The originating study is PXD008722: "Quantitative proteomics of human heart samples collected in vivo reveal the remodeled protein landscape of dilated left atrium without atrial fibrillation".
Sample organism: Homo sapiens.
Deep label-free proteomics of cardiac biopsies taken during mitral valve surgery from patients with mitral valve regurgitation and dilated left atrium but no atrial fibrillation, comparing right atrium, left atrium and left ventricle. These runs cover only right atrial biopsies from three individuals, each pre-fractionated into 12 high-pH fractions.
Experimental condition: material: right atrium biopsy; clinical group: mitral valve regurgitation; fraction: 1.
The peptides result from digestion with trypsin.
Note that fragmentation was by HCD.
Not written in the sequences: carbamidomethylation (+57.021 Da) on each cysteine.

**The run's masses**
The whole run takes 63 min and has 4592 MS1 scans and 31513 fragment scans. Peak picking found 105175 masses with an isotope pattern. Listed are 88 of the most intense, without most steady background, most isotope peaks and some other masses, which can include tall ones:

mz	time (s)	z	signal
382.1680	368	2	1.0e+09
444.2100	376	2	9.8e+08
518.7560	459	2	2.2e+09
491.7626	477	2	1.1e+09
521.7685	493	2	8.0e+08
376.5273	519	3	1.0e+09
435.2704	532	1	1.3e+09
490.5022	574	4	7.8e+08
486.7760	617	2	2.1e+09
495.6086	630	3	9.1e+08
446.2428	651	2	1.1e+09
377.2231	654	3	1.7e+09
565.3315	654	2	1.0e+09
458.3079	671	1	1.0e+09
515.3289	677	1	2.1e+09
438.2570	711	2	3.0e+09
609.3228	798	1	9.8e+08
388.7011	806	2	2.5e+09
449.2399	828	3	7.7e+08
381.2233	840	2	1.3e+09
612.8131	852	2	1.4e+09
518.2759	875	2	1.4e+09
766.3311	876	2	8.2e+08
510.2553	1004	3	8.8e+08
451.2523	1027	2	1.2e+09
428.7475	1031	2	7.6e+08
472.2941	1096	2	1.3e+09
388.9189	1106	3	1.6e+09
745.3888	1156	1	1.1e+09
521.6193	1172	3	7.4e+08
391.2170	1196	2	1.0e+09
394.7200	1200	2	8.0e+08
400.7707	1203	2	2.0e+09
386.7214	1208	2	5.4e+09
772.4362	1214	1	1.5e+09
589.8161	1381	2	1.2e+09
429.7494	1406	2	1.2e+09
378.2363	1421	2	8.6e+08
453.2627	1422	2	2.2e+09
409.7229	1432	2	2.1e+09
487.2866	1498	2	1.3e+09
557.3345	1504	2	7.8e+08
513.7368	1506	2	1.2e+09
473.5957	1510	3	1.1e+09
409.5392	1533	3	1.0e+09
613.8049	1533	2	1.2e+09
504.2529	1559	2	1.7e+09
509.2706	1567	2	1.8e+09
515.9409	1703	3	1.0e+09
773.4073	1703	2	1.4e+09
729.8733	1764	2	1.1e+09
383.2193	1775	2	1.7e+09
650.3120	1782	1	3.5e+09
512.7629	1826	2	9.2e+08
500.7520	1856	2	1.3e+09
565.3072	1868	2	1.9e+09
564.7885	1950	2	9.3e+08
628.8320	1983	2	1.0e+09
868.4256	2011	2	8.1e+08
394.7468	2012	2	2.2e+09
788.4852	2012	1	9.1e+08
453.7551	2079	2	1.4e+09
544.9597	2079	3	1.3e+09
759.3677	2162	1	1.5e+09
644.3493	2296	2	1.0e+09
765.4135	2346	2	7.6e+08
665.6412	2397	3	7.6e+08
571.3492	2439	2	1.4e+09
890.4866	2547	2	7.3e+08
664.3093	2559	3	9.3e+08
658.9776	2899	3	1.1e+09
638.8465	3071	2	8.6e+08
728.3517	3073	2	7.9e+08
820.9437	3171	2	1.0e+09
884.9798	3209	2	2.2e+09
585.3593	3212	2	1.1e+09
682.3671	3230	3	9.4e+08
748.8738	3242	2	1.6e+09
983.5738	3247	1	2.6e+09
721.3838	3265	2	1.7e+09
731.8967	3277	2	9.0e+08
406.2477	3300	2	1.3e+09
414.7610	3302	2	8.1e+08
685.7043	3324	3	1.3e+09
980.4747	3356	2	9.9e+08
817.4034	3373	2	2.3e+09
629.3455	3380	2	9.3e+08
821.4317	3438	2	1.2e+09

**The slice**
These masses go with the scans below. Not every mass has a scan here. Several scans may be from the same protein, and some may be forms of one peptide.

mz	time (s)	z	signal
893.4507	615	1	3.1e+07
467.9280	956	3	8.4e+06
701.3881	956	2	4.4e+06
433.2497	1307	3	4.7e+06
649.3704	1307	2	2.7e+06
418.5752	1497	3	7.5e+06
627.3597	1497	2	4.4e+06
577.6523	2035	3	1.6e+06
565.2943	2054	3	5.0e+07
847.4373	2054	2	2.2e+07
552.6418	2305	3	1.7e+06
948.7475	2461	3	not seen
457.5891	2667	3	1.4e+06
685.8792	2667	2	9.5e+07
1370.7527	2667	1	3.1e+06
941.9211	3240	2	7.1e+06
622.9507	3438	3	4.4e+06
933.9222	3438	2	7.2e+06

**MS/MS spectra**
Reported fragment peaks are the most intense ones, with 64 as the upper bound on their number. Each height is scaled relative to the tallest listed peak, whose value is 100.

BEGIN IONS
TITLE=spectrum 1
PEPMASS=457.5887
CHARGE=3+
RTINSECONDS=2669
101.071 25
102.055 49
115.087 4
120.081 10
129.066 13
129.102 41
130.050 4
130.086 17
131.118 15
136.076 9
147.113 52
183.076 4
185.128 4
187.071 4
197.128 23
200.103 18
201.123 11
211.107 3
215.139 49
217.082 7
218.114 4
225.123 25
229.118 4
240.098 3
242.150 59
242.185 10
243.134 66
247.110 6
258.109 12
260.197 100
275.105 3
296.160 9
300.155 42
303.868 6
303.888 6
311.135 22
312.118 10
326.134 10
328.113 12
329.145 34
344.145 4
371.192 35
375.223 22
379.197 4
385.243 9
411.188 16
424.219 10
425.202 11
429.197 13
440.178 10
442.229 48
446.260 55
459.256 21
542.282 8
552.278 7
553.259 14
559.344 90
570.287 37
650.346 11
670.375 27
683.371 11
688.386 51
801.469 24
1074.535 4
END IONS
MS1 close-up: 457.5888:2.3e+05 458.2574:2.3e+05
Best hit: LQEAQLELADIK, 99%
Peak annotations: [(147.113, "y1"), (260.197, "y2"), (375.223, "y3"), (446.260, "y4"), (559.344, "y5"), (688.386, "y6"), (801.469, "y7"), (242.150, "b2"), (371.192, "b3"), (442.229, "b4"), (570.287, "b5"), (683.371, "b6"), (129.102, "y1-H2O"), (130.086, "y1-NH3"), (242.185, "y2-H2O"), (670.375, "y6-H2O"), (225.123, "b2-NH3"), (424.219, "b4-H2O"), (425.202, "b4-NH3"), (552.278, "b5-H2O"), (553.259, "b5-NH3"), (185.128, "internal-LA"), (187.071, "internal-AD"), (200.103, "internal-AQ"), (201.123, "internal-DI-CO"), (215.139, "internal-LE-CO"), (229.118, "internal-DI"), (240.098, "internal-QE-H2O"), (243.134, "internal-LE"), (258.109, "internal-QE"), (300.155, "internal-LAD"), (311.135, "internal-QEA-H2O"), (329.145, "internal-QEA"), (429.197, "internal-ELAD"), (101.071, "Q immonium"), (102.055, "E immonium")]

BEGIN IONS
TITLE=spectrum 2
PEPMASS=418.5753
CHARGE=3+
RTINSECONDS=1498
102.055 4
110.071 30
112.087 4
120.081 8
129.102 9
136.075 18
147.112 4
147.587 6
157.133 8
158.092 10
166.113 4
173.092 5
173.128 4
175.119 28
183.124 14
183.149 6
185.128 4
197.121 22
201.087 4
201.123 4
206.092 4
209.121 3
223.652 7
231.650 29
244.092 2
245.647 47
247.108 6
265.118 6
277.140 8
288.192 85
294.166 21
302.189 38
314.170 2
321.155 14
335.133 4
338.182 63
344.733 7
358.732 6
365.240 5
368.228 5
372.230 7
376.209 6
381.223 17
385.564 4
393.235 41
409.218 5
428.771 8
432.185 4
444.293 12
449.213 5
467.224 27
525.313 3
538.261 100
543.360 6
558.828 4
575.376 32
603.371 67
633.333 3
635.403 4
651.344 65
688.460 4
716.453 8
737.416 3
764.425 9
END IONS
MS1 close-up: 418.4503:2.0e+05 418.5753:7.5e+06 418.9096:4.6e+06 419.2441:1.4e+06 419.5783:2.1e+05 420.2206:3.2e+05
Best hit: HRVPLLAEYR, 99%
Peak annotations: [(175.119, "y1"), (338.182, "y2"), (467.224, "y3"), (538.261, "y4"), (651.344, "y5"), (764.425, "y6"), (558.828, "y9++"), (294.166, "b2"), (147.587, "b2++"), (393.235, "b3"), (197.121, "b3++"), (245.647, "b4++"), (603.371, "b5"), (302.189, "b5++"), (716.453, "b6"), (358.732, "b6++"), (158.092, "y1-NH3"), (321.155, "y2-NH3"), (449.213, "y3-H2O"), (633.333, "y5-H2O"), (277.140, "b2-NH3"), (376.209, "b3-NH3"), (365.240, "a3"), (575.376, "a5"), (688.460, "a6"), (157.133, "internal-LA-CO"), (173.092, "internal-AE-CO"), (185.128, "internal-LA"), (201.087, "internal-AE"), (314.170, "internal-LAE"), (102.055, "E immonium"), (110.071, "H immonium"), (112.087, "R-NH3 immonium"), (136.075, "Y immonium")]

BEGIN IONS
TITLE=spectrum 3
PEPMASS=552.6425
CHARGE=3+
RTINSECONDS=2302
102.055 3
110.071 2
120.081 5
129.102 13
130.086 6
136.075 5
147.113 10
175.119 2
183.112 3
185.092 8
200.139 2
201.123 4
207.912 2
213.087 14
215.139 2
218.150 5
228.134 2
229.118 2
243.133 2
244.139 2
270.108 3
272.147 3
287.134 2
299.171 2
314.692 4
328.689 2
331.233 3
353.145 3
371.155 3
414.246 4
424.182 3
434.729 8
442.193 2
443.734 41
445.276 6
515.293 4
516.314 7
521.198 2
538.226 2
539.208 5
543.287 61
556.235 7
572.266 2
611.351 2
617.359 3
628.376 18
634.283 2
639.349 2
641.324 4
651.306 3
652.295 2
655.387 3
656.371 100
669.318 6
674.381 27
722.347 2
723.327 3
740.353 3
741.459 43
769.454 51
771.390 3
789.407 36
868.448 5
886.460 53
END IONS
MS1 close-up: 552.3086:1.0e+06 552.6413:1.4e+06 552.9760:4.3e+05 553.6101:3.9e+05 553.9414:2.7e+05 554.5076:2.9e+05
Best hit: SRAVELLPDGTANLAK at M+1, 99%
Peak annotations: [(147.113, "y1"), (218.150, "y2"), (331.233, "y3"), (445.276, "y4"), (516.314, "y5"), (617.359, "y6"), (674.381, "y7"), (789.407, "y8"), (886.460, "y9"), (443.734, "y9++"), (244.139, "b2"), (414.246, "b4"), (543.287, "b5"), (272.147, "b5++"), (656.371, "b6"), (328.689, "b6++"), (769.454, "b7"), (129.102, "y1-H2O"), (130.086, "y1-NH3"), (200.139, "y2-H2O"), (201.123, "y2-NH3"), (868.448, "y9-H2O"), (434.729, "y9-H2O++"), (639.349, "b6-NH3"), (515.293, "a5"), (628.376, "a6"), (741.459, "a7"), (185.092, "internal-PD-CO"), (213.087, "internal-PD"), (215.139, "internal-EL-CO"), (228.134, "internal-NL"), (229.118, "internal-VE"), (243.133, "internal-EL"), (270.108, "internal-PDG"), (287.134, "internal-TAN"), (299.171, "internal-ANL"), (371.155, "internal-PDGT"), (442.193, "internal-PDGTA"), (556.235, "internal-PDGTAN"), (102.055, "E immonium")]

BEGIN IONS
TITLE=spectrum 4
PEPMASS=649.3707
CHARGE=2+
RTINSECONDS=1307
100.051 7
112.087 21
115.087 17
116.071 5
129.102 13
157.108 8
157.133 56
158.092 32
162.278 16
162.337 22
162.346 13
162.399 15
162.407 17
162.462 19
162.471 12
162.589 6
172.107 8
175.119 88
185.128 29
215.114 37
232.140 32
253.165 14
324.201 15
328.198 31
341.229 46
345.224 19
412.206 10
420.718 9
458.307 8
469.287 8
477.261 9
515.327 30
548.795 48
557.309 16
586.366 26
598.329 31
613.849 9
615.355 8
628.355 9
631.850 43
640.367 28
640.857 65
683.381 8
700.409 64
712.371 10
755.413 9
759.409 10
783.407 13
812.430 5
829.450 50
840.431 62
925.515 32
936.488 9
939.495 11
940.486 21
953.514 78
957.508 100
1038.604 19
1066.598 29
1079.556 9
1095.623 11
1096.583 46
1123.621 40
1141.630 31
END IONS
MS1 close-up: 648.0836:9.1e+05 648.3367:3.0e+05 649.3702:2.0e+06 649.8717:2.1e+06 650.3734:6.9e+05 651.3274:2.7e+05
Best hit: ALRQENAGLLGR, 99%
Peak annotations: [(175.119, "y1"), (232.140, "y2"), (345.224, "y3"), (458.307, "y4"), (515.327, "y5"), (586.366, "y6"), (700.409, "y7"), (829.450, "y8"), (957.508, "y9"), (557.309, "y10++"), (613.849, "y11++"), (185.128, "b2"), (341.229, "b3"), (469.287, "b4"), (598.329, "b5"), (712.371, "b6"), (783.407, "b7"), (840.431, "b8"), (420.718, "b8++"), (953.514, "b9"), (477.261, "b9++"), (1066.598, "b10"), (1123.621, "b11"), (157.108, "y1-H2O"), (158.092, "y1-NH3"), (215.114, "y2-NH3"), (328.198, "y3-NH3"), (683.381, "y7-NH3"), (812.430, "y8-NH3"), (939.495, "y9-H2O"), (940.486, "y9-NH3"), (1096.583, "y10-NH3"), (548.795, "y10-NH3++"), (324.201, "b3-NH3"), (412.206, "b8-NH3++"), (936.488, "b9-NH3"), (157.133, "a2"), (755.413, "a7"), (925.515, "a9"), (1038.604, "a10"), (1095.623, "a11"), (640.367, "precursor-H2O++"), (640.857, "precursor-NH3++"), (112.087, "R-NH3 immonium")]

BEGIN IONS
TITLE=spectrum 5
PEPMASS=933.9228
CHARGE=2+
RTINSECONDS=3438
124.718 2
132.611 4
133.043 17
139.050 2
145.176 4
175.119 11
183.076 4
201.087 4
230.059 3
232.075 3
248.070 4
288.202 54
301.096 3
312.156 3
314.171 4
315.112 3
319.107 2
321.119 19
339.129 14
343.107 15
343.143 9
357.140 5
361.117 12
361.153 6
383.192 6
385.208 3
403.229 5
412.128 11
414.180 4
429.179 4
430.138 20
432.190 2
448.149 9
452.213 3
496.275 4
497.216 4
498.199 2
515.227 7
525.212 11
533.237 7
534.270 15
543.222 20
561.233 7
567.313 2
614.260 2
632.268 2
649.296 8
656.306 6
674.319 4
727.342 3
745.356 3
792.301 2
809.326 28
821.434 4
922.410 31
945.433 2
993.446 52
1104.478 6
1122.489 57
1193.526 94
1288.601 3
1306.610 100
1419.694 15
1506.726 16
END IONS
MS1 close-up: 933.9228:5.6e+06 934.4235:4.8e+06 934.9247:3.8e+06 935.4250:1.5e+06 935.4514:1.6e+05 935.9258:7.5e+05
Best hit: EACSILAEALCDMDIR, 99%
Peak annotations: [(175.119, "y1"), (288.202, "y2"), (403.229, "y3"), (534.270, "y4"), (649.296, "y5"), (809.326, "y6"), (922.410, "y7"), (993.446, "y8"), (1122.489, "y9"), (1193.526, "y10"), (1306.610, "y11"), (1419.694, "y12"), (1506.726, "y13"), (201.087, "b2"), (361.117, "b3"), (448.149, "b4"), (561.233, "b5"), (674.319, "b6"), (745.356, "b7"), (945.433, "b9"), (632.268, "y5-NH3"), (792.301, "y6-NH3"), (1104.478, "y9-H2O"), (1288.601, "y11-H2O"), (183.076, "b2-H2O"), (343.107, "b3-H2O"), (430.138, "b4-H2O"), (543.222, "b5-H2O"), (656.306, "b6-H2O"), (727.342, "b7-H2O"), (533.237, "a5"), (230.059, "internal-CS-H2O"), (232.075, "internal-AC"), (248.070, "internal-CS"), (301.096, "internal-ACS-H2O"), (314.171, "internal-LAE"), (319.107, "internal-ACS"), (343.143, "internal-CSI-H2O"), (361.153, "internal-CSI"), (385.208, "internal-LAEA"), (432.190, "internal-ACSI"), (133.043, "C(cam) immonium")]

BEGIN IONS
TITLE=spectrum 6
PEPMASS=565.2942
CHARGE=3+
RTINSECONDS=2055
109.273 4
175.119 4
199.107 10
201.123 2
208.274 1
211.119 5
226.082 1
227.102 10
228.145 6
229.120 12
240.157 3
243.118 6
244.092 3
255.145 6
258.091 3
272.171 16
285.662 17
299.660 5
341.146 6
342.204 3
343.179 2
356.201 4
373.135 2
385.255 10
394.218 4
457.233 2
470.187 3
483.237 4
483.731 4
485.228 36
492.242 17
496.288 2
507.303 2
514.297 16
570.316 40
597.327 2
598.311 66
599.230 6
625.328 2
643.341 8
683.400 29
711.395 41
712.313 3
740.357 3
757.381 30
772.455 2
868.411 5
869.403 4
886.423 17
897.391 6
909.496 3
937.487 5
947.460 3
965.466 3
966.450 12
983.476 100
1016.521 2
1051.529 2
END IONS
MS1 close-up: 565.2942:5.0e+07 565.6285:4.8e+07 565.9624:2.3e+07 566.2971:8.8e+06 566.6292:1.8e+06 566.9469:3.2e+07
Best hit: ARPCIIPENEEIPR, 99%
Peak annotations: [(175.119, "y1"), (272.171, "y2"), (385.255, "y3"), (514.297, "y4"), (643.341, "y5"), (757.381, "y6"), (886.423, "y7"), (983.476, "y8"), (492.242, "y8++"), (228.145, "b2"), (485.228, "b4"), (243.118, "b4++"), (598.311, "b5"), (299.660, "b5++"), (711.395, "b6"), (356.201, "b6++"), (937.487, "b8"), (1051.529, "b9"), (255.145, "y2-NH3"), (496.288, "y4-H2O"), (625.328, "y5-H2O"), (740.357, "y6-NH3"), (868.411, "y7-H2O"), (869.403, "y7-NH3"), (965.466, "y8-H2O"), (966.450, "y8-NH3"), (483.237, "y8-H2O++"), (483.731, "y8-NH3++"), (211.119, "b2-NH3"), (457.233, "a4"), (570.316, "a5"), (683.400, "a6"), (909.496, "a8"), (199.107, "internal-PE-CO"), (226.082, "internal-EN-H2O"), (227.102, "internal-PE"), (244.092, "internal-EN"), (258.091, "internal-PC"), (341.146, "internal-PEN"), (373.135, "internal-ENE"), (470.187, "internal-PENE"), (599.230, "internal-PENEE"), (712.313, "internal-PENEEI")]

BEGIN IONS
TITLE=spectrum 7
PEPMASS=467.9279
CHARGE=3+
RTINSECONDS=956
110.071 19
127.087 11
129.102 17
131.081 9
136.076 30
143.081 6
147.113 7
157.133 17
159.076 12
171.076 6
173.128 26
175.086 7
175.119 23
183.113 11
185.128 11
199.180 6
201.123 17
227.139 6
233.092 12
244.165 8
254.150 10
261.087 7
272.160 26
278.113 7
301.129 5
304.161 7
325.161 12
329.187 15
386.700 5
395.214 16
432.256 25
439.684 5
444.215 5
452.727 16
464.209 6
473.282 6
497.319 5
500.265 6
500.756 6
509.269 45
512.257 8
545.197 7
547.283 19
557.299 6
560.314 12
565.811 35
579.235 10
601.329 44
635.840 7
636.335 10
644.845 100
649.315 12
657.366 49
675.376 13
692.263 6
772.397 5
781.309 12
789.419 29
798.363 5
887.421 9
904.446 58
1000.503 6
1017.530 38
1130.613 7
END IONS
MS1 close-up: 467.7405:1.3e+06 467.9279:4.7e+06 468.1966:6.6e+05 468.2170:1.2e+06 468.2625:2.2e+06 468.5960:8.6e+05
Best hit: ISALLDNKDKER, 99%
Peak annotations: [(175.119, "y1"), (304.161, "y2"), (432.256, "y3"), (547.283, "y4"), (675.376, "y5"), (789.419, "y6"), (395.214, "y6++"), (904.446, "y7"), (452.727, "y7++"), (1017.530, "y8"), (509.269, "y8++"), (1130.613, "y9"), (565.811, "y9++"), (601.329, "y10++"), (644.845, "y11++"), (201.123, "b2"), (272.160, "b3"), (657.366, "y5-H2O"), (329.187, "y5-H2O++"), (772.397, "y6-NH3"), (386.700, "y6-NH3++"), (887.421, "y7-NH3"), (444.215, "y7-NH3++"), (1000.503, "y8-NH3"), (500.265, "y8-H2O++"), (500.756, "y8-NH3++"), (557.299, "y9-NH3++"), (635.840, "y11-H2O++"), (636.335, "y11-NH3++"), (183.113, "b2-H2O"), (254.150, "b3-H2O"), (173.128, "a2"), (244.165, "a3"), (131.081, "internal-SA-CO"), (157.133, "internal-AL-CO"), (159.076, "internal-SA"), (185.128, "internal-AL")]

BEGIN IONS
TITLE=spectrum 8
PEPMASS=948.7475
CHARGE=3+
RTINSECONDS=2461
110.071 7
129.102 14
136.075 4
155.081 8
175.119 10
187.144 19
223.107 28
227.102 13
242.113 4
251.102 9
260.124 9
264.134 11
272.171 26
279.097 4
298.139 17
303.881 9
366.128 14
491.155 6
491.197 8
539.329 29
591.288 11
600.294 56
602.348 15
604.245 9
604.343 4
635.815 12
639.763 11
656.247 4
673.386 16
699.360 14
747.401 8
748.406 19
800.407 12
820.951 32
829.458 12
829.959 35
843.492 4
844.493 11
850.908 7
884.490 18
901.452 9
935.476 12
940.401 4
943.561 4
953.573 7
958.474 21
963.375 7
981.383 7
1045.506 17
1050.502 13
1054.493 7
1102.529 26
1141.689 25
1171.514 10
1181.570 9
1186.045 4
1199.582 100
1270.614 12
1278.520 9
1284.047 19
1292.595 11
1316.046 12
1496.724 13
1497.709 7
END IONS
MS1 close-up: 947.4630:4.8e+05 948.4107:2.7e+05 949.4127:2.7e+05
Best hit: unknown

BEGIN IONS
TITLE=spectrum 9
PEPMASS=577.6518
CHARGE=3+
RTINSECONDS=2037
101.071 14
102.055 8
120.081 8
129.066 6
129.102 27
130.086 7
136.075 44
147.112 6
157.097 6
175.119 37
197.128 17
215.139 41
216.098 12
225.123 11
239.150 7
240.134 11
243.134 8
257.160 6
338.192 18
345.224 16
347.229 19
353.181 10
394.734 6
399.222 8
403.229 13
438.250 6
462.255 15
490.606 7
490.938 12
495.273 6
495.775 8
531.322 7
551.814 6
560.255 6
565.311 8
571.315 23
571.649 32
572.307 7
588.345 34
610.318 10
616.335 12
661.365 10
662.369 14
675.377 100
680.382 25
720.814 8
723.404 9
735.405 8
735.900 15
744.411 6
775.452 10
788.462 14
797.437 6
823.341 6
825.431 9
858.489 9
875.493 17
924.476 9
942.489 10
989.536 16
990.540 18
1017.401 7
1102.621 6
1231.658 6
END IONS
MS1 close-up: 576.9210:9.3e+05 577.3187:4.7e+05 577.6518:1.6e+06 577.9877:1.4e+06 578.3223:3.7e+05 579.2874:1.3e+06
Best hit: ELQKEINSLSGKLDR at M+1, 99%
Peak annotations: [(175.119, "y1"), (403.229, "y3"), (531.322, "y4"), (588.345, "y5"), (675.377, "y6"), (338.192, "y6++"), (788.462, "y7"), (394.734, "y7++"), (875.493, "y8"), (438.250, "y8++"), (989.536, "y9"), (495.273, "y9++"), (1102.621, "y10"), (551.814, "y10++"), (1231.658, "y11"), (616.335, "y11++"), (680.382, "y12++"), (744.411, "y13++"), (243.134, "b2"), (942.489, "b8"), (257.160, "y4-H2O++"), (735.405, "y13-H2O++"), (735.900, "y13-NH3++"), (225.123, "b2-H2O"), (353.181, "b3-H2O"), (610.318, "b5-H2O"), (723.404, "b6-H2O"), (924.476, "b8-H2O"), (102.055, "a1"), (215.139, "a2"), (571.315, "precursor-H2O+++"), (571.649, "precursor-NH3+++"), (101.071, "Q immonium"), (495.775, "y9++ isotope"), (990.540, "y9 isotope")]

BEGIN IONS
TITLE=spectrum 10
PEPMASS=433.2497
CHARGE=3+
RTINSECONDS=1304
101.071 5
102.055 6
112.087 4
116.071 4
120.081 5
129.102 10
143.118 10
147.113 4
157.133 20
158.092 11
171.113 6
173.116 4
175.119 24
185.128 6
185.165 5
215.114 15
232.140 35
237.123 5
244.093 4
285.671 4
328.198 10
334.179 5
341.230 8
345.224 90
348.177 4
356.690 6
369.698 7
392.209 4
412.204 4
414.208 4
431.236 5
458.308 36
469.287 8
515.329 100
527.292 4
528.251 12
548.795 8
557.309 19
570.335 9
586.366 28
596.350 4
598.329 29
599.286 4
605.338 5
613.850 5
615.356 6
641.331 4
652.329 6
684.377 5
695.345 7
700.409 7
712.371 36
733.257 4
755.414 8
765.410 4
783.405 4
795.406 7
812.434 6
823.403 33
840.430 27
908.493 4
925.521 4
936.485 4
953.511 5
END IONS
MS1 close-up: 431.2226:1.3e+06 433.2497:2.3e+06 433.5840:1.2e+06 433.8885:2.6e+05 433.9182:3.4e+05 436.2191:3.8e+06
Same neutral mass as scan 4, at another charge and at about the same time. The peaks in common include scan 4's y2, y3, y4, y5, y6, y7, y10++ and y11++.
Best hit: ALRQENAGLLGR, 99%
Peak annotations: [(175.119, "y1"), (232.140, "y2"), (345.224, "y3"), (173.116, "y3++"), (458.308, "y4"), (515.329, "y5"), (586.366, "y6"), (700.409, "y7"), (557.309, "y10++"), (613.850, "y11++"), (185.128, "b2"), (341.230, "b3"), (469.287, "b4"), (598.329, "b5"), (712.371, "b6"), (356.690, "b6++"), (783.405, "b7"), (392.209, "b7++"), (840.430, "b8"), (953.511, "b9"), (158.092, "y1-NH3"), (215.114, "y2-NH3"), (328.198, "y3-NH3"), (548.795, "y10-NH3++"), (605.338, "y11-NH3++"), (695.345, "b6-NH3"), (348.177, "b6-NH3++"), (823.403, "b8-NH3"), (412.204, "b8-NH3++"), (936.485, "b9-NH3"), (157.133, "a2"), (570.335, "a5"), (684.377, "a6"), (755.414, "a7"), (812.434, "a8"), (925.521, "a9"), (143.118, "internal-GL-CO"), (171.113, "internal-GL"), (244.093, "internal-EN"), (414.208, "internal-RQE"), (527.292, "internal-LRQE"), (528.251, "internal-RQEN"), (101.071, "Q immonium"), (102.055, "E immonium"), (112.087, "R-NH3 immonium")]

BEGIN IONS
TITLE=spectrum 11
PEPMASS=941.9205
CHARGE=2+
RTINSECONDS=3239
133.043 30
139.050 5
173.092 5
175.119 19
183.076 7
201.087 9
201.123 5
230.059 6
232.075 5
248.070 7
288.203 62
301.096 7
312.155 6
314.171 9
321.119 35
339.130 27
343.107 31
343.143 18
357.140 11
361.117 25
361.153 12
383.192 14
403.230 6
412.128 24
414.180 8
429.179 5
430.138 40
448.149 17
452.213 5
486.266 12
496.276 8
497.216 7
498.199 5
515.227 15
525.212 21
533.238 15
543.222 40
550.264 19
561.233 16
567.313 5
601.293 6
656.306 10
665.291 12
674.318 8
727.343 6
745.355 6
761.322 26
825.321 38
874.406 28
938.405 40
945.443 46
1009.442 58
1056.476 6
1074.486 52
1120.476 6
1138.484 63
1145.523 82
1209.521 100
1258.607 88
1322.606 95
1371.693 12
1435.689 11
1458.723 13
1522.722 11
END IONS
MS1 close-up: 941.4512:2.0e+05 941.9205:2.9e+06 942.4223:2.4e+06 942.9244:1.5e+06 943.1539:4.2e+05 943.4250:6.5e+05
Compared with scan 5, the neutral mass is about 16.00 Da heavier. Shared peaks include that scan's b3, b4, b5, b6, b7, y1, y2 and y3. Shifted by that mass: scan 5's y4 to 550.264, y5 to 665.291, y6 to 825.321, y7 to 938.405, y8 to 1009.442.
Best hit: EACSILAEALCDM[+15.9949]DIR, 99%
Peak annotations: [(175.119, "y1"), (288.203, "y2"), (403.230, "y3"), (550.264, "y4"), (665.291, "y5"), (825.321, "y6"), (938.405, "y7"), (1009.442, "y8"), (1138.484, "y9"), (1209.521, "y10"), (1322.606, "y11"), (1435.689, "y12"), (1522.722, "y13"), (201.087, "b2"), (361.117, "b3"), (448.149, "b4"), (561.233, "b5"), (674.318, "b6"), (745.355, "b7"), (486.266, "y4-CH4SO"), (533.238, "y4-NH3"), (601.293, "y5-CH4SO"), (761.322, "y6-CH4SO"), (874.406, "y7-CH4SO"), (945.443, "y8-CH4SO"), (1074.486, "y9-CH4SO"), (1120.476, "y9-H2O"), (1145.523, "y10-CH4SO"), (1258.607, "y11-CH4SO"), (1371.693, "y12-CH4SO"), (1458.723, "y13-CH4SO"), (183.076, "b2-H2O"), (343.107, "b3-H2O"), (430.138, "b4-H2O"), (543.222, "b5-H2O"), (656.306, "b6-H2O"), (727.343, "b7-H2O"), (173.092, "a2"), (201.123, "internal-SI"), (230.059, "internal-CS-H2O"), (232.075, "internal-AC"), (248.070, "internal-CS"), (314.171, "internal-LAE"), (343.143, "internal-CSI-H2O"), (361.153, "internal-CSI"), (133.043, "C(cam) immonium")]

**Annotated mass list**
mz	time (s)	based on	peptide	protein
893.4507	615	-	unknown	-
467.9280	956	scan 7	ISALLDNKDKER	PPP1R12B
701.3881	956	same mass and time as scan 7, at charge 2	ISALLDNKDKER	PPP1R12B
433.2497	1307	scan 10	ALRQENAGLLGR	CCDC22
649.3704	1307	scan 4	ALRQENAGLLGR	CCDC22
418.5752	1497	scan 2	HRVPLLAEYR	CCDC22
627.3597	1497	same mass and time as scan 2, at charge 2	HRVPLLAEYR	CCDC22
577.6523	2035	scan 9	ELQKEINSLSGKLDR at M+1	CCDC22
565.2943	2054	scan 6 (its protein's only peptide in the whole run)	ARPCIIPENEEIPR	LIMS3 (rests on one peptide)
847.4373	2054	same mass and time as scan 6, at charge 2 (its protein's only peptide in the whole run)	ARPCIIPENEEIPR	LIMS3 (rests on one peptide)
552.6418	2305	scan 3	SRAVELLPDGTANLAK at M+1	CCDC22
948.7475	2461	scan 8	unknown	-
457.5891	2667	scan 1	LQEAQLELADIK	PPP1R12B
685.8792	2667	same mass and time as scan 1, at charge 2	LQEAQLELADIK	PPP1R12B
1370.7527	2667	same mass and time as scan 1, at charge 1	LQEAQLELADIK	PPP1R12B
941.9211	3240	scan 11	EACSILAEALCDM[+15.9949]DIR	PPP1R12B
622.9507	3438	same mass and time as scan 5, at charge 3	EACSILAEALCDMDIR	PPP1R12B
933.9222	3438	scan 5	EACSILAEALCDMDIR	PPP1R12B

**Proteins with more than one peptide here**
- Scans 1, 5, 7 and 11: 3 peptides of Protein phosphatase 1 regulatory subunit 12B (PPP1R12B, O60237). These scans cover residues 264-279, 477-488 and 900-911 of its 982 residues.
- Scans 2, 3, 4, 9 and 10: 4 peptides of Coiled-coil domain-containing protein 22 (CCDC22, O60826). These scans cover residues 387-402, 424-433, 520-534 and 612-623 of its 627 residues.